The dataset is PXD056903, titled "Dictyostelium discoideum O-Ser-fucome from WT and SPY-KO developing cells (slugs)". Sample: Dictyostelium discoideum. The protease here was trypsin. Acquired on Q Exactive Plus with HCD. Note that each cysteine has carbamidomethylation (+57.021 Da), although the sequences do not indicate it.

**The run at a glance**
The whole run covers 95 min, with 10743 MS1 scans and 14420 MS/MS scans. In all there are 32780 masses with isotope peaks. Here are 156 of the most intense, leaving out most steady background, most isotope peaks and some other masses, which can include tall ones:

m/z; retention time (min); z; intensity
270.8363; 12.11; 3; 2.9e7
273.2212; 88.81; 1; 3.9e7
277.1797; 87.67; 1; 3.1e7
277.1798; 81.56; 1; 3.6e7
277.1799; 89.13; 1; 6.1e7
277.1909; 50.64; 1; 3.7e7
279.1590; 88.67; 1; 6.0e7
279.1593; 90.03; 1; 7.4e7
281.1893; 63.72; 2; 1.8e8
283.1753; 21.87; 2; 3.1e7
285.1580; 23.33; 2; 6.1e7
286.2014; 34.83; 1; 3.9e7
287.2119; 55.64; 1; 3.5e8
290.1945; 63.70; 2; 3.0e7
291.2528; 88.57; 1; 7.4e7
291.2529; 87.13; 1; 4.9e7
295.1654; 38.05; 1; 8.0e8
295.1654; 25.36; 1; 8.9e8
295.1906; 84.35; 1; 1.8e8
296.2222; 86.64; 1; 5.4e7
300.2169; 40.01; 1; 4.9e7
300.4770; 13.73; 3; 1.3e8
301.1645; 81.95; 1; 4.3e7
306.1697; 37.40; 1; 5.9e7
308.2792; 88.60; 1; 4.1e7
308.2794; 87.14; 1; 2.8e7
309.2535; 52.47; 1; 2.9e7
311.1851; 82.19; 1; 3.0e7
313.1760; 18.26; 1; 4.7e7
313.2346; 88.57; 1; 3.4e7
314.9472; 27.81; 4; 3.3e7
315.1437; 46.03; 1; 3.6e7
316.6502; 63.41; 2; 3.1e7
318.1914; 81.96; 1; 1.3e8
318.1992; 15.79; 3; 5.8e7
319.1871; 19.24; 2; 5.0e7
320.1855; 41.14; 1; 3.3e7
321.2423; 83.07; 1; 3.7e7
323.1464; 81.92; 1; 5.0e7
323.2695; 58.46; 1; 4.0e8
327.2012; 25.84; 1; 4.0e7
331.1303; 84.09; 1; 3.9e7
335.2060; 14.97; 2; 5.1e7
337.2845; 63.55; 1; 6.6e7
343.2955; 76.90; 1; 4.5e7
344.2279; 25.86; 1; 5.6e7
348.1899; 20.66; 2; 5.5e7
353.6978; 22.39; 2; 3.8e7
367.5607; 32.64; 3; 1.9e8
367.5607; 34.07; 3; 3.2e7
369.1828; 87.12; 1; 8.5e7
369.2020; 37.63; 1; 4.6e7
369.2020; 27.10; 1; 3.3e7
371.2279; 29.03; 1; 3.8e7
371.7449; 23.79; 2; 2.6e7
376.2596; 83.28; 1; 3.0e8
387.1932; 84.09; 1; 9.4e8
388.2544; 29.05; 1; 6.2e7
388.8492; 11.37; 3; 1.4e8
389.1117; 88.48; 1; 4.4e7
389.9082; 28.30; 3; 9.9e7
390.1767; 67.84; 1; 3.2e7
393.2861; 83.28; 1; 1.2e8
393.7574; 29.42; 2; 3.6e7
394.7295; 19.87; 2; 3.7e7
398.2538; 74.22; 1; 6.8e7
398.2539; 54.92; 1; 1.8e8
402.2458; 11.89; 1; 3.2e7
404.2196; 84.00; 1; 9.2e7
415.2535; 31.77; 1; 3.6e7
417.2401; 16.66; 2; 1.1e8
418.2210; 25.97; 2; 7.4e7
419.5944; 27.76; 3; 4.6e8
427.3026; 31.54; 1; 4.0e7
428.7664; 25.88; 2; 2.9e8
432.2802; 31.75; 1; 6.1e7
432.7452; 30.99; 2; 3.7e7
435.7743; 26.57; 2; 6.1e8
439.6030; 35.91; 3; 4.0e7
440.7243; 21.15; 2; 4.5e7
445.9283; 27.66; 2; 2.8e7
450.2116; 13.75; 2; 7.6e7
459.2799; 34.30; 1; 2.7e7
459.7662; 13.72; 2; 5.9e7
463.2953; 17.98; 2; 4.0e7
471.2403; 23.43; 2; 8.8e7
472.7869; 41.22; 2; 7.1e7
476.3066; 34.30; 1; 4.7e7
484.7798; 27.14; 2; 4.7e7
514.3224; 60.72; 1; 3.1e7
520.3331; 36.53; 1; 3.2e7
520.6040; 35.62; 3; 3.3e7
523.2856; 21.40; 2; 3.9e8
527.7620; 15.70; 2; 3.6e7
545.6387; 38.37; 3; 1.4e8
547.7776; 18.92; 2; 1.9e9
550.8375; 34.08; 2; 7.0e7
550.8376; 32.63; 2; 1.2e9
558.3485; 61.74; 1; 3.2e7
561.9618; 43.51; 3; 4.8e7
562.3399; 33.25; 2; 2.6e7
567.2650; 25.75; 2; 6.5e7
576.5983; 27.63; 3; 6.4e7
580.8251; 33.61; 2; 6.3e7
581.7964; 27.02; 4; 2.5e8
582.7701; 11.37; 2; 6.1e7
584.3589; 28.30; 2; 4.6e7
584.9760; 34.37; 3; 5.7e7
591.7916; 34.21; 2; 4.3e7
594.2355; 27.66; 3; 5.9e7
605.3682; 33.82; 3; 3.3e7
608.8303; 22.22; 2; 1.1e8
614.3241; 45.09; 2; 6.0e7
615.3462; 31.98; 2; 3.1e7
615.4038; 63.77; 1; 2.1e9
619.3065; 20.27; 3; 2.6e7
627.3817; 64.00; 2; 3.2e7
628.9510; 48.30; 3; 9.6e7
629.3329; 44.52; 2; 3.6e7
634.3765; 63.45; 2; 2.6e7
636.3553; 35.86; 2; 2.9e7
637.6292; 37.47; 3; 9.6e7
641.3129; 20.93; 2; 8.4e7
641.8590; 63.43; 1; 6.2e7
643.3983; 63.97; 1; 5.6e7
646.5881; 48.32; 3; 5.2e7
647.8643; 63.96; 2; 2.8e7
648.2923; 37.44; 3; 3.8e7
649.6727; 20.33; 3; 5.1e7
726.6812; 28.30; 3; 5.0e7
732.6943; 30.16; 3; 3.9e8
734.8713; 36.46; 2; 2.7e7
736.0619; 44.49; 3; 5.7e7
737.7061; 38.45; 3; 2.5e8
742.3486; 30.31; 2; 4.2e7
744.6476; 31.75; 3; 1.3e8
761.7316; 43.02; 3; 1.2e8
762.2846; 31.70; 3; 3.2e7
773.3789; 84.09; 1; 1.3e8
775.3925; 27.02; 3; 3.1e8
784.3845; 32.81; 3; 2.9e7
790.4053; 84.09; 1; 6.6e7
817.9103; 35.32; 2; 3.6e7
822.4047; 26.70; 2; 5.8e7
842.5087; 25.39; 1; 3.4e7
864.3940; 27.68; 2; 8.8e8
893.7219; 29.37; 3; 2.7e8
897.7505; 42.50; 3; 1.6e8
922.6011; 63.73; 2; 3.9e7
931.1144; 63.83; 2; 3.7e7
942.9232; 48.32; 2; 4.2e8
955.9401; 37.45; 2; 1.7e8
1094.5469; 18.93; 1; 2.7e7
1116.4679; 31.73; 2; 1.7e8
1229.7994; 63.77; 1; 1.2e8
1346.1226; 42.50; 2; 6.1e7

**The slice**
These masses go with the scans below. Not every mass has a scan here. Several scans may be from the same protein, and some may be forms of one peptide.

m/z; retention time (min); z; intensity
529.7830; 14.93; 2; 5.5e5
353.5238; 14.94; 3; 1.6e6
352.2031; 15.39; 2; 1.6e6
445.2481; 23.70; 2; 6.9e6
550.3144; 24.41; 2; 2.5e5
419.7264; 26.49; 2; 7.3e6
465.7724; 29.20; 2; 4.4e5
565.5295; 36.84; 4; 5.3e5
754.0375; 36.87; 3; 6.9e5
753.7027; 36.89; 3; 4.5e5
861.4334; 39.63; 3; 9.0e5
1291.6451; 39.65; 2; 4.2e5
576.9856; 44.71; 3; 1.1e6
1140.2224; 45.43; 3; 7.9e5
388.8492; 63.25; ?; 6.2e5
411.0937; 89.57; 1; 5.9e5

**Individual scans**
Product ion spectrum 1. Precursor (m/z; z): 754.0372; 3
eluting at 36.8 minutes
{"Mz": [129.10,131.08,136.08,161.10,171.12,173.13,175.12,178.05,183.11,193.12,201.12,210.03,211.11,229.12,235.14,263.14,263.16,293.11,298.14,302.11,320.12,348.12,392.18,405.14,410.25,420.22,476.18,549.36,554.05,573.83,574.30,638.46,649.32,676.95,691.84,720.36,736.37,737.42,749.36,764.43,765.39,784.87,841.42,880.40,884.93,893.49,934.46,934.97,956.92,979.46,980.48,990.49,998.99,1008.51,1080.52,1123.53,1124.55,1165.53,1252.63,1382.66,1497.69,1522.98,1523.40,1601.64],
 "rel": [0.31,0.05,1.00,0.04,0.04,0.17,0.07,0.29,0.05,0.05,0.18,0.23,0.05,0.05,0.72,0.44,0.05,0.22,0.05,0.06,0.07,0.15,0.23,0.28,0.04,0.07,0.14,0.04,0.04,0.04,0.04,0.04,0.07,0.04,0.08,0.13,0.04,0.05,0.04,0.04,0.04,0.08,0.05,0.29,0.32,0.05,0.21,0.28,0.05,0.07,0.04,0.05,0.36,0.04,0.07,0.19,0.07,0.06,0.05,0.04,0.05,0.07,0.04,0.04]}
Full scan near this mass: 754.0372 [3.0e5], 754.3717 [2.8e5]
Shortlist:
- VYEVSLADMKDDESQVFRK picked at isotope +1 | 0.99
Source protein: Small ribosomal subunit protein eS1 (rps3a, Q54ZW5)
Annotated peaks: imm(Y) 136.08, a2 235.14, b2 263.14, y17^2 998.99, y15^2 884.93, y1-H2O 129.10, y16^2 13C 934.97, b3 392.18, internal YE 293.11, y16^2 934.46, y9 1123.53, internal SL 201.12, internal SL-CO 173.13, y11^2 691.84, y13^2 784.87, y18^2 1080.52, internal EV-H2O 211.11, y7 893.49, y8-H2O 990.49, y14^2 841.42, y12 1497.69, internal EV 229.12, internal SL-H2O 183.11, y12^2 749.36, y11 1382.66, y6 764.43, y4 549.36, y8 1008.51

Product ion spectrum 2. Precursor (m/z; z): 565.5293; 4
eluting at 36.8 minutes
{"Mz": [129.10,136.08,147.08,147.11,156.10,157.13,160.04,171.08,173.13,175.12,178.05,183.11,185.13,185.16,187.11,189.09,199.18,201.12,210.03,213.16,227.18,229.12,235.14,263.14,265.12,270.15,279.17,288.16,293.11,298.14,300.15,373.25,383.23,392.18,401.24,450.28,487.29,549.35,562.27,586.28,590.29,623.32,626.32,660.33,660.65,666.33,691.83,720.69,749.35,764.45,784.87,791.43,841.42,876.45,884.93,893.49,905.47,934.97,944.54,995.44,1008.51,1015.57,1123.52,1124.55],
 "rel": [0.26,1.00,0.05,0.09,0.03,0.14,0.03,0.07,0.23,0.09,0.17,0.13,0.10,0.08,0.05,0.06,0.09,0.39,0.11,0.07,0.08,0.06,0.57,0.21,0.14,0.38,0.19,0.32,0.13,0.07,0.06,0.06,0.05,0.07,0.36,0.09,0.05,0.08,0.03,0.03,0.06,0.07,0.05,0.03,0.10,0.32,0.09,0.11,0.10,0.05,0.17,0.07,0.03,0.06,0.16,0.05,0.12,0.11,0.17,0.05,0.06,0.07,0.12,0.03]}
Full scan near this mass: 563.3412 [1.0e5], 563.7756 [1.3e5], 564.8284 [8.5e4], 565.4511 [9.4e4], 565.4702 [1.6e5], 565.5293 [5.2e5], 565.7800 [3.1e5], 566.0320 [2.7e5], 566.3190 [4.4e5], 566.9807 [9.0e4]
Shortlist:
- VYEVSLADMKDDESQVFRK | 0.99
Source protein: Small ribosomal subunit protein eS1 (rps3a, Q54ZW5)
Annotated peaks: imm(Y) 136.08, a2 235.14, internal SL 201.12, y17^3 666.33, y1-H2O 129.10, internal SL-CO 173.13, b2 263.14, y13^2 784.87, y15^2 884.93, internal LA-CO 157.13, internal YE-CO 265.12, internal SL-H2O 183.11, internal YE 293.11, y9 1123.52, y18^3 720.69, internal LA 185.13, y12^2 749.35, y1 147.11, y11^2 691.83, y3 450.28, y4 549.35, b3 392.18, y16^3 623.32, internal EV 229.12, y15^3 590.29, internal LAD 300.15, y8 1008.51, y7-NH3 876.45, y10^2 626.32, y6 764.45, internal VS 187.11, y7 893.49, y9^2 562.27, y14^2 841.42

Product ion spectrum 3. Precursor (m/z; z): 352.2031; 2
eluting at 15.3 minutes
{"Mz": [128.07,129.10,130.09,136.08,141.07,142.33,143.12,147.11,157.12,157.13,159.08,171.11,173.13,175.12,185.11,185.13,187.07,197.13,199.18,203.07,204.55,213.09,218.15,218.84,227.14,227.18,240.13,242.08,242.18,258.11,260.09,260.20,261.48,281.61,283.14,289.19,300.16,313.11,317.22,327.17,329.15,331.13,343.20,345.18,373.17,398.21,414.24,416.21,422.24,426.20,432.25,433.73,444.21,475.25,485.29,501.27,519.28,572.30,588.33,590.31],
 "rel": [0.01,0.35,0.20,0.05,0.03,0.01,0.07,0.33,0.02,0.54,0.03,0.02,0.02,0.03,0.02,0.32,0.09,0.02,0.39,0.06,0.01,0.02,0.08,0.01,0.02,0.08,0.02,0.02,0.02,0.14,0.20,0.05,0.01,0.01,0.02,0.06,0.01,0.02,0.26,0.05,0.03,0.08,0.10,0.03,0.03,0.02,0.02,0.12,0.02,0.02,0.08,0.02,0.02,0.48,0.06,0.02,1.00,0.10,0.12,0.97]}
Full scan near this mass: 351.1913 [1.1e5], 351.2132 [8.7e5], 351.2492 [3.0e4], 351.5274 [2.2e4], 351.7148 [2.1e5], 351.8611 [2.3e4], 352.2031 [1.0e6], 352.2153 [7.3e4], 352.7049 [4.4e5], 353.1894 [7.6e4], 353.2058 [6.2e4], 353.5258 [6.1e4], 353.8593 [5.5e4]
Shortlist:
- LASDGLK | 0.99
Source protein: Small ribosomal subunit protein eS1 (rps3a, Q54ZW5)
Annotated peaks: y5 519.28, y6 590.31, a2 157.13, y1-H2O 129.10, y1 147.11, b2 185.13, y3 317.22, y1-NH3 130.09, internal SDG 260.09, a5 416.21, precursor-H2O^2 343.20, y6-H2O 572.30, y4 432.25, internal ASDG 331.13, internal GL-CO 143.12, internal SD 203.07, y2 260.20, internal SDGL 373.17, internal AS 159.08, internal AS-H2O 141.07, b5 444.21, internal GL 171.11, y5-H2O 501.27, internal SDG-H2O 242.08, y2-H2O 242.18, y4-H2O 414.24, b5-H2O 426.20

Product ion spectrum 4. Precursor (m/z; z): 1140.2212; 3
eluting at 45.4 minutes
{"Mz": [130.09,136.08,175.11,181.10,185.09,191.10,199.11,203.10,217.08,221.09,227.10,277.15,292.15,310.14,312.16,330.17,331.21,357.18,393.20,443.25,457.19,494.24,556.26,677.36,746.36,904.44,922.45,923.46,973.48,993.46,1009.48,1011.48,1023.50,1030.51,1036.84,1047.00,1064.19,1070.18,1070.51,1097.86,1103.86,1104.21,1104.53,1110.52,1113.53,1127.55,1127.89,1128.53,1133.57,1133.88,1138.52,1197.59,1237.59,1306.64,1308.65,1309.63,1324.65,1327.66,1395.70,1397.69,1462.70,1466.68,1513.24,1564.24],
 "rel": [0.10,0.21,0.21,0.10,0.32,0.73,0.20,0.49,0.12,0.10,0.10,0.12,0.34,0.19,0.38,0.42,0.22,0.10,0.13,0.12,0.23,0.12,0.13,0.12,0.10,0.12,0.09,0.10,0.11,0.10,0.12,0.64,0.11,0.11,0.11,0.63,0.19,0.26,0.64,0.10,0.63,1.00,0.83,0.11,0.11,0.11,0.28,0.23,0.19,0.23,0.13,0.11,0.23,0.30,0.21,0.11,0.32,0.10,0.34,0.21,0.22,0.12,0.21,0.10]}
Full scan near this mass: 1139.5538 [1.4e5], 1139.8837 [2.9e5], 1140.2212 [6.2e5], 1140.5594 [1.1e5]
Shortlist:
- LSELYASSATSTIAPTEEVGTAVERTEETTTTA picked at isotope +2 | 0.99
Source protein: Small ribosomal subunit protein eS1 (rps3a, Q54ZW5)
Annotated peaks: y2 191.10, y19^2 1011.48, y20^2 1047.00, internal TT 203.10, b3 330.17, b3-H2O 312.16, y3 292.15, b14 1395.70, internal TT-H2O 185.09, b13 1324.65, b13-H2O 1306.64, y11 1237.59, internal PTEE 457.19, precursor-NH3^3 1133.88, internal TT-CO 175.11, y12 1308.65, imm(Y) 136.08, b27^2 1397.69, internal PT 199.11, precursor-H2O^3 1133.57, y4 393.20, y10 1138.52, internal PTEEV 556.26, y9 1009.48, internal SE 217.08, internal LY 277.15, b9-H2O 904.44, y5 494.24, b4 443.25, y14 1466.68, b6 677.36, b10 1023.50, y23^2 1197.59, b11 1110.52, b7-H2O 746.36, internal PT-H2O 181.10, b9 922.45

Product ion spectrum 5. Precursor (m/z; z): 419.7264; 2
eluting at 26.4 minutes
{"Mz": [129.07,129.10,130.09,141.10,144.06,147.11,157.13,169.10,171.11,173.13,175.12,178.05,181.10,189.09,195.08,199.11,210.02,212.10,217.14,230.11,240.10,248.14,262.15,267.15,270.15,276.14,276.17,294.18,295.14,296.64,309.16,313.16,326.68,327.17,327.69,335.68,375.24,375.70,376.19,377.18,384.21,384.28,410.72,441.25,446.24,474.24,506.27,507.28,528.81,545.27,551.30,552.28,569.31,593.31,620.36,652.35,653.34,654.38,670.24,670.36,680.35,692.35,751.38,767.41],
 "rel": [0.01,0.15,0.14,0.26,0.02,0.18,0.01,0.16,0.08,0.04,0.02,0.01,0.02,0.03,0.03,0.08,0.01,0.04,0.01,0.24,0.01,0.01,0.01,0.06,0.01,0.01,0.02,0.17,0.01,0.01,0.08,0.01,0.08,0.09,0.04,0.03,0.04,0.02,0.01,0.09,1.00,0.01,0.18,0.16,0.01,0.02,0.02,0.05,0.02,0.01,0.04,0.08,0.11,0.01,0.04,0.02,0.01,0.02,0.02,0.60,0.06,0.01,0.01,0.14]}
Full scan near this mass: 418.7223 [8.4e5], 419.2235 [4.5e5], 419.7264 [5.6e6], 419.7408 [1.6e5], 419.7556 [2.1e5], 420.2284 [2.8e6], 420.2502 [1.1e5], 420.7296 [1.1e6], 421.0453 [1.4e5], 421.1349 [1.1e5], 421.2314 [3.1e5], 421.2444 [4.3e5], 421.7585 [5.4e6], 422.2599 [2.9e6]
Shortlist:
- APTQFFK | 0.99
Source protein: Small ribosomal subunit protein eS1 (rps3a, Q54ZW5)
Annotated peaks: y6^2 384.21, y5 670.36, a2 141.10, internal TQ 230.11, y1 147.11, precursor-H2O^2 410.72, y2 294.18, y3 441.25, b2 169.10, y1-H2O 129.10, y6 767.41, y1-NH3 130.09, y4 569.31, internal TQF 377.18, y5-NH3^2 327.17, y5-H2O^2 326.68, y4-NH3 552.28, internal PT 199.11, internal PT-CO 171.11, internal FF-CO 267.15, internal TQ-H2O 212.10, y4-H2O 551.30, y5^2 335.68, internal PTQF 474.24, internal PT-H2O 181.10, y6-NH3^2 375.70, y2-H2O 276.17, y5-H2O 652.35, internal QF 276.14, internal QF-CO 248.14, b3 270.15, internal FF 295.14, b5 545.27

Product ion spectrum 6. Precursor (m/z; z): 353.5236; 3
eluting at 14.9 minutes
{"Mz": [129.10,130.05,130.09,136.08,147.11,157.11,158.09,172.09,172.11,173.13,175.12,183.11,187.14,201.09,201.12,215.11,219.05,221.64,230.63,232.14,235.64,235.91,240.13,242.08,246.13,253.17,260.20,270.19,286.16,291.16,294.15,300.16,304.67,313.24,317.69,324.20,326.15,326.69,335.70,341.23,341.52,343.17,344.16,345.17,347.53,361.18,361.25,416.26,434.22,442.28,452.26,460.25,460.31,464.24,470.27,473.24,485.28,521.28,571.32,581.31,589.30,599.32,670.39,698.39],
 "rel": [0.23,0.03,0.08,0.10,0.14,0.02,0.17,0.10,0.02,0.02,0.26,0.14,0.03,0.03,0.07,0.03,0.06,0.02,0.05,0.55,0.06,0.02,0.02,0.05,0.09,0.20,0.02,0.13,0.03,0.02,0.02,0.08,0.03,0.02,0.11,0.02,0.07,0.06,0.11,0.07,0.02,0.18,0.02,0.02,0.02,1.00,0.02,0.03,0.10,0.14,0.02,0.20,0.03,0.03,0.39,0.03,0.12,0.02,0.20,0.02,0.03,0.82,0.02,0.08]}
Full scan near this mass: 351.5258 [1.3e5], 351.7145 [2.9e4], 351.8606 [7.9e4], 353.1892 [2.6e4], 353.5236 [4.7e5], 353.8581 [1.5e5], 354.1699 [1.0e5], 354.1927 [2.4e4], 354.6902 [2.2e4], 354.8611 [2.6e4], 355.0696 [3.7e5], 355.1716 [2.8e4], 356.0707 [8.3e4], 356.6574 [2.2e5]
Shortlist:
- LRAEEVEGR | 0.99
Source protein: Small ribosomal subunit protein eS1 (rps3a, Q54ZW5)
Annotated peaks: y3 361.18, b5 599.32, y2 232.14, b4 470.27, y1 175.12, y4 460.25, a5 571.32, b2-NH3 253.17, y3-H2O 343.17, y1-NH3 158.09, a4 442.28, b2 270.19, y3-H2O^2 172.09, b8-NH3^2 434.22, b6 698.39, b5^2 300.16, b3 341.23, b4^2 235.64, y4^2 230.63, y8^2 473.24, y5 589.30, internal AE 201.09, y2-NH3 215.11, y8-H2O^2 464.24, b3-NH3 324.20, b4-H2O 452.26, y1-H2O 157.11, a6 670.39, b5-H2O 581.31, y3-NH3 344.16, a3 313.24

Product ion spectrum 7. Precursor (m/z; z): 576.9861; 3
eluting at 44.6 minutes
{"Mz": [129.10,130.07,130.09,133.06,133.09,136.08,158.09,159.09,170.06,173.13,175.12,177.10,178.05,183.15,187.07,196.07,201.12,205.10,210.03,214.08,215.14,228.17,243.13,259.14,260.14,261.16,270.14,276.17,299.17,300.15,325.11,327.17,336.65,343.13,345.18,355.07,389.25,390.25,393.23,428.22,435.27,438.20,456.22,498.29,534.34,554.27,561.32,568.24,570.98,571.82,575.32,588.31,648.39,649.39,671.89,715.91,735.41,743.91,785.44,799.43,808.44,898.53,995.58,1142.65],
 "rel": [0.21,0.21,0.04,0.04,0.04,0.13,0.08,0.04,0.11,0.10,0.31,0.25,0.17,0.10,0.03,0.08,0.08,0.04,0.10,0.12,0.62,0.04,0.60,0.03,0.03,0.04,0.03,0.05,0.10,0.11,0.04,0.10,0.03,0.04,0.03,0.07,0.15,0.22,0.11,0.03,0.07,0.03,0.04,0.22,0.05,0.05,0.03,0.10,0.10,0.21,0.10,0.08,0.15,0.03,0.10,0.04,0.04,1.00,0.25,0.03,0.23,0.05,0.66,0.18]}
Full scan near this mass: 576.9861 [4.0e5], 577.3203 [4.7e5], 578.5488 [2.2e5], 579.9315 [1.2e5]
Shortlist:
- IEGSSIFPIHNVFIR | 0.99
Source protein: Small ribosomal subunit protein eS1 (rps3a, Q54ZW5)
Annotated peaks: y13^2 743.91, y8 995.58, a2 215.14, b2 243.13, y1 175.12, y6 785.44, y14^2 808.44, y8^2 498.29, y9^2 571.82, y9 1142.65, y5 648.39, b3 300.15, y6^2 393.23, internal SI-CO 173.13, precursor-H2O^3 570.98, y11^2 671.89, y1-NH3 158.09, internal SI 201.12, y3 435.27, y4 534.34, y7 898.53, y13-NH3^2 735.41, internal GSSI 345.18, y14-H2O^2 799.43, internal EG 187.07

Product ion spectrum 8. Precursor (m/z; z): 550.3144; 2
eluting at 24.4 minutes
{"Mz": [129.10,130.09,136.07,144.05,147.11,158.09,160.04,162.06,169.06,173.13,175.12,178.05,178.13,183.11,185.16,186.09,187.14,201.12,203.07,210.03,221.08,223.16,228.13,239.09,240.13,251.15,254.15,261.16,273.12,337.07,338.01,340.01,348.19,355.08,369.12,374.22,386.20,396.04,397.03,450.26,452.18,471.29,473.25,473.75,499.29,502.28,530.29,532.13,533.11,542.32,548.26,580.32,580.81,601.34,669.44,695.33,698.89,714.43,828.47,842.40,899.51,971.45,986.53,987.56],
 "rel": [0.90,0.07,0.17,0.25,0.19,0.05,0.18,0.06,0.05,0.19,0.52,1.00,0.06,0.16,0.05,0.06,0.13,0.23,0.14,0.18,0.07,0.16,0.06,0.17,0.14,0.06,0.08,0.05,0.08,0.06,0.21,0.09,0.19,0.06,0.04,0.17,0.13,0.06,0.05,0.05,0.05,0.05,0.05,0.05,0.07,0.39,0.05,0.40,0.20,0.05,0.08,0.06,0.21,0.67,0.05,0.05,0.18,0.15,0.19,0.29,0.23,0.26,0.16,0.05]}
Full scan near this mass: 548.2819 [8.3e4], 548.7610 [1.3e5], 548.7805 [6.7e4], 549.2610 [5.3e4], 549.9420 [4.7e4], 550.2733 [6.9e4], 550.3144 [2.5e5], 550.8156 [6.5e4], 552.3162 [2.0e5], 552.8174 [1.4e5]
Shortlist:
- LSANLVQAQR | 0.99
Source protein: 6-phosphogluconate dehydrogenase, decarboxylating (gnd, Q8TA03)
Annotated peaks: y5 601.34, y1 175.12, y4 502.28, b2 201.12, y8 899.51, a2 173.13, y7 828.47, y3 374.22, b2-H2O 183.11, y9 986.53, y6 714.43, b4 386.20, b3-H2O 254.15, internal SAN 273.12, b5 499.29, y1-NH3 158.09, a5 471.29, y8^2 450.26

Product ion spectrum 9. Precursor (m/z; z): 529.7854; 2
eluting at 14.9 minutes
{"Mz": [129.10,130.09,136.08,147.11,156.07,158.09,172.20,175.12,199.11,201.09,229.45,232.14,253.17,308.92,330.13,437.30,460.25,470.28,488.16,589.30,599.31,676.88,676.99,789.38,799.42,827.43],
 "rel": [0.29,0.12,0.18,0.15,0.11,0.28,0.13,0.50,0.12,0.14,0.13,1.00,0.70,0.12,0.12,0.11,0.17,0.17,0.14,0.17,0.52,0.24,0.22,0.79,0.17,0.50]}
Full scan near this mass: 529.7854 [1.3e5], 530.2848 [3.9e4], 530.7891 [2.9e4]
Same neutral mass as scan 6, at another charge and at about the same time. The peaks in common include that scan's b4, b5, y1, y2, y4 and y5.
Shortlist:
- LRAEEVEGR | 0.95
Source protein: Small ribosomal subunit protein eS1 (rps3a, Q54ZW5)
Annotated peaks: y2 232.14, y7 789.38, b2-NH3 253.17, b5 599.31, y1 175.12, b7 827.43, y1-NH3 158.09, y5 589.30, y4 460.25, b4 470.28, internal AE 201.09, internal AEE 330.13

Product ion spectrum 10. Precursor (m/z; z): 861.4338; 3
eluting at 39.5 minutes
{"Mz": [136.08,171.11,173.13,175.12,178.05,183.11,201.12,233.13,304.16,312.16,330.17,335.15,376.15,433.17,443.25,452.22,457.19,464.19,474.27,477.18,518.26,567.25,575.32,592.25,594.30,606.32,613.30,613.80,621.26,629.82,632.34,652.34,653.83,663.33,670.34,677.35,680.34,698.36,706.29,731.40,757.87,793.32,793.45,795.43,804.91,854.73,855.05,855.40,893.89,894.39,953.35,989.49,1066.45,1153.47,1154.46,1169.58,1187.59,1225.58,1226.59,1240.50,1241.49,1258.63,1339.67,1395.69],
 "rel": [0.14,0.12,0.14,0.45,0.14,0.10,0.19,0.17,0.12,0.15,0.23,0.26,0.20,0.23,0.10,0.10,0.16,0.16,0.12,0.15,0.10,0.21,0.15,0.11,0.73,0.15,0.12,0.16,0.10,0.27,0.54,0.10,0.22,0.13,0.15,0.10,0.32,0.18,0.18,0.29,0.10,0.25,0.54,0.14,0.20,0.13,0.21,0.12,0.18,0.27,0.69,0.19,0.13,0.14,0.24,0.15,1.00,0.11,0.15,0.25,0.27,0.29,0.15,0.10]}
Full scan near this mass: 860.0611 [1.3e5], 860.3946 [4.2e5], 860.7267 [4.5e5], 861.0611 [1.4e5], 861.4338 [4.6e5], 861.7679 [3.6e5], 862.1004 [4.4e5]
Shortlist:
- LSELYASSATSTIAPTEEVGTAVER | 0.99
Source protein: Small ribosomal subunit protein eS1 (rps3a, Q54ZW5)
Annotated peaks: y11 1187.59, y11^2 594.30, y6 632.34, y1 175.12, y12 1258.63, y7 731.40, y12^2 629.82, b3 330.17, b2 201.12, y9 989.49, internal PTEE 457.19, b5 606.32, b3-H2O 312.16, y11-H2O 1169.58, y5 575.32, y24-NH3^2 1226.59, a2 173.13, imm(Y) 136.08, internal AV 171.11, y4 474.27, y2 304.16, b2-H2O 183.11, b6 677.35, b14 1395.69, b4 443.25
Looks chimeric with: LDSHNLLPYDGISSICSNQECR/3 at m/z 860.06, with y2 335.15, y3 464.19, b5 567.25, y4 592.25, b6 680.34, y5 706.29, y7 953.35, y9 1153.47, y10 1240.50

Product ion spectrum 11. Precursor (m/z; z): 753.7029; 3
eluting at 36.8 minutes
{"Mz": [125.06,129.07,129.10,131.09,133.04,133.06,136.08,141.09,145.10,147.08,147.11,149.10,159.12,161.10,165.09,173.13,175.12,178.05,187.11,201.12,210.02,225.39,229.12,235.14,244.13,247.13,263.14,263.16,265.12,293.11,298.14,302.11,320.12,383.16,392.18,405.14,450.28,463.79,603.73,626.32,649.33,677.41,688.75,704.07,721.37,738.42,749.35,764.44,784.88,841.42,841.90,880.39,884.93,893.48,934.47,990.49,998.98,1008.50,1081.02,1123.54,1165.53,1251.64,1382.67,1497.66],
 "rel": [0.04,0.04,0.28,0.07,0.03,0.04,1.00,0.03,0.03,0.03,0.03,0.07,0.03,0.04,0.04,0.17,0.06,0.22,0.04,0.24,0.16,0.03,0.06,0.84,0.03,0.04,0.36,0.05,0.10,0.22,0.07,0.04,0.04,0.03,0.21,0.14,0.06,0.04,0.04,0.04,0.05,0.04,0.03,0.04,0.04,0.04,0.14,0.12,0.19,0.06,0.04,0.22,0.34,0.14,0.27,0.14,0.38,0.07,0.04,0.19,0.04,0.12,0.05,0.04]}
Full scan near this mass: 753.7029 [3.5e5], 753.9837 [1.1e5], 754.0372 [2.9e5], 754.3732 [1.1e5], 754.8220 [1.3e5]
Same neutral mass as scan 2, at another charge and at about the same time. Recurring here: that scan's y7, y8, y9, y10^2, y12^2, y13^2, y14^2 and y15^2.
Shortlist:
- VYEVSLADMKDDESQVFRK | 0.99
Source protein: Small ribosomal subunit protein eS1 (rps3a, Q54ZW5)
Annotated peaks: imm(Y) 136.08, a2 235.14, y17^2 998.98, b2 263.14, y15^2 884.93, y1-H2O 129.10, y16^2 934.47, internal SL 201.12, internal YE 293.11, b3 392.18, y13^2 784.88, y9 1123.54, internal SL-CO 173.13, y8-H2O 990.49, y12^2 749.35, y7 893.48, y10 1251.64, y6 764.44, internal YE-CO 265.12, y8 1008.50, y3 450.28, y14^2 841.42, internal EV 229.12, y11 1382.67, internal VS 187.11, y5 677.41, y10^2 626.32, y1 147.11

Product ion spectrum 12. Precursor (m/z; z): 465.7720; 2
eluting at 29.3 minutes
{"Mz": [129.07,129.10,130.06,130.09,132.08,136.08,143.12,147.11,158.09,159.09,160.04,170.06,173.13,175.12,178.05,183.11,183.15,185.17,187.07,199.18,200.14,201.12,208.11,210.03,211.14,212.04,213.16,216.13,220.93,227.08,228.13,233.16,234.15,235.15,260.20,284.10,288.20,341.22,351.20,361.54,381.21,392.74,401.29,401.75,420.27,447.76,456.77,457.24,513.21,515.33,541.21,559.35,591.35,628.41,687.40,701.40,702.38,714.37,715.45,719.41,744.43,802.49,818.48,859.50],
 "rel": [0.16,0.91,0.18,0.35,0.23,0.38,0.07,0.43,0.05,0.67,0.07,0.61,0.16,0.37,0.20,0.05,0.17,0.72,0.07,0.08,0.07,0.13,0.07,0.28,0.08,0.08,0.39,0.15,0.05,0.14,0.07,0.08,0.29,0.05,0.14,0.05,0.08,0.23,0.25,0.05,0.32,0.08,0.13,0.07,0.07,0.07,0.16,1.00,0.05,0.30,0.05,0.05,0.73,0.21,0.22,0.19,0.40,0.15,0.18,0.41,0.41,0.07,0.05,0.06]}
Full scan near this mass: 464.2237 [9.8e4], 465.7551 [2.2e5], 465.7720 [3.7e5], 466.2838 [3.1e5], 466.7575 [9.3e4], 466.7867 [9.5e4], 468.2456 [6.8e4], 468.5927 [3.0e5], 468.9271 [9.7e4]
Shortlist:
- AGSSLNLLR | 0.90
Source protein: Delta-1-pyrroline-5-carboxylate dehydrogenase, mitochondrial (DDB_G0283293, Q54RA2)
Annotated peaks: y1 175.12, y4 515.33, y5 628.41, y6 715.45, b2 129.07, precursor-H2O^2 456.77, y3 401.29, y7-H2O^2 392.74, y2 288.20, y7 802.49, y7^2 401.75, y8 859.50, y1-NH3 158.09
Looks chimeric with: IVQPIFSK/2 at m/z 466.28, with y1 147.11, b2 213.16, y2 234.15, b3 341.22, y3 381.21, y5 591.35, y6 719.41, y7 818.48

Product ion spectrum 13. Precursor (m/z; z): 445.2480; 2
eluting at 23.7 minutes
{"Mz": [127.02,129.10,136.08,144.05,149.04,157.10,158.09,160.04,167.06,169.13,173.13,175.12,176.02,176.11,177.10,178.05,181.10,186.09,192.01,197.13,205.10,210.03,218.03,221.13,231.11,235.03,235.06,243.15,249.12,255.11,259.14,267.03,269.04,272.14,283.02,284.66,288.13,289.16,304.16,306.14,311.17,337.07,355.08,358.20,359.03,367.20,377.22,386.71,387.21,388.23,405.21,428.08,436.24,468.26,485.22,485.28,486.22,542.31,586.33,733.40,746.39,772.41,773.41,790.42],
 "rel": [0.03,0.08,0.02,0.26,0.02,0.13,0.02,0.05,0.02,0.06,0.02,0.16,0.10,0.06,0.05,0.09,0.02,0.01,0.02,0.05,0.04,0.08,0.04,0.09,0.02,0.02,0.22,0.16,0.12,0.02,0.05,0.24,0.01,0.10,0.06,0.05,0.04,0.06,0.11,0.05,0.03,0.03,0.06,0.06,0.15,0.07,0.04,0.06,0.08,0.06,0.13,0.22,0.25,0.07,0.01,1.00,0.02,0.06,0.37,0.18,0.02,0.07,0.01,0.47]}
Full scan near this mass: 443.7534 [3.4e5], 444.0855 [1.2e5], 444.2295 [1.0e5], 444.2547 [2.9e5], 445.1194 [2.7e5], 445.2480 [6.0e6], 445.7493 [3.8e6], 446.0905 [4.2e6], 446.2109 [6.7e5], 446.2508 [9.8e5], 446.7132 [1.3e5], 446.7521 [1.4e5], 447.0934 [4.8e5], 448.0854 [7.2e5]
Shortlist:
- VGFTPVNR | 0.99
Source protein: Small ribosomal subunit protein eS1 (rps3a, Q54ZW5)
Annotated peaks: y4 485.28, y7 790.42, y5 586.33, precursor-H2O^2 436.24, y6 733.40, y1 175.12, y4^2 243.15, b2 157.10, b4 405.21, internal FT 249.12, b3 304.16, y2-NH3 272.14, internal FT-CO 221.13, a2 129.10, b4-H2O 387.21, y4-NH3 468.26, y7-H2O 772.41, y6^2 367.20, internal PV-CO 169.13, y3 388.23, y2 289.16, y7-H2O^2 386.71, y6-H2O^2 358.20, internal GFT 306.14, internal PV 197.13, internal GF-CO 177.10, y5-H2O^2 284.66, internal GFT-H2O 288.13, a4 377.22, internal GF 205.10, internal PVN 311.17, internal FT-H2O 231.11, y1-NH3 158.09

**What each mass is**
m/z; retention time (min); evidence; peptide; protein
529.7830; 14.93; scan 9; LRAEEVEGR; rps3a
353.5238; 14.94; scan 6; LRAEEVEGR; rps3a
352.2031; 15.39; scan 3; LASDGLK; rps3a
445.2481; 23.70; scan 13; VGFTPVNR; rps3a
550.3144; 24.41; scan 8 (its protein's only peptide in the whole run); LSANLVQAQR; gnd (rests on one peptide)
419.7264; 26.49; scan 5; APTQFFK; rps3a
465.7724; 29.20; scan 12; AGSSLNLLR; DDB_G0283293
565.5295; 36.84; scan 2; VYEVSLADMKDDESQVFRK; rps3a
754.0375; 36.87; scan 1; VYEVSLADMKDDESQVFRK picked at isotope +1; rps3a
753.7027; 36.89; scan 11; VYEVSLADMKDDESQVFRK; rps3a
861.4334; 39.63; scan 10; LSELYASSATSTIAPTEEVGTAVER; rps3a
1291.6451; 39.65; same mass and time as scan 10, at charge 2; LSELYASSATSTIAPTEEVGTAVER; rps3a
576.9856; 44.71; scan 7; IEGSSIFPIHNVFIR; rps3a
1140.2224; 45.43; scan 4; LSELYASSATSTIAPTEEVGTAVERTEETTTTA picked at isotope +2; rps3a
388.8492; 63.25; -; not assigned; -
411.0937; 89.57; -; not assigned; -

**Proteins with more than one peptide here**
- Scans 1, 2, 3, 4, 5, 6, 7, 9, 10, 11 and 13: 8 peptides of Small ribosomal subunit protein eS1 (rps3a, Q54ZW5). These scans cover residues 29-35, 42-49, 55-61, 64-82, 85-93, 212-226 and 241-273 of its 273 residues.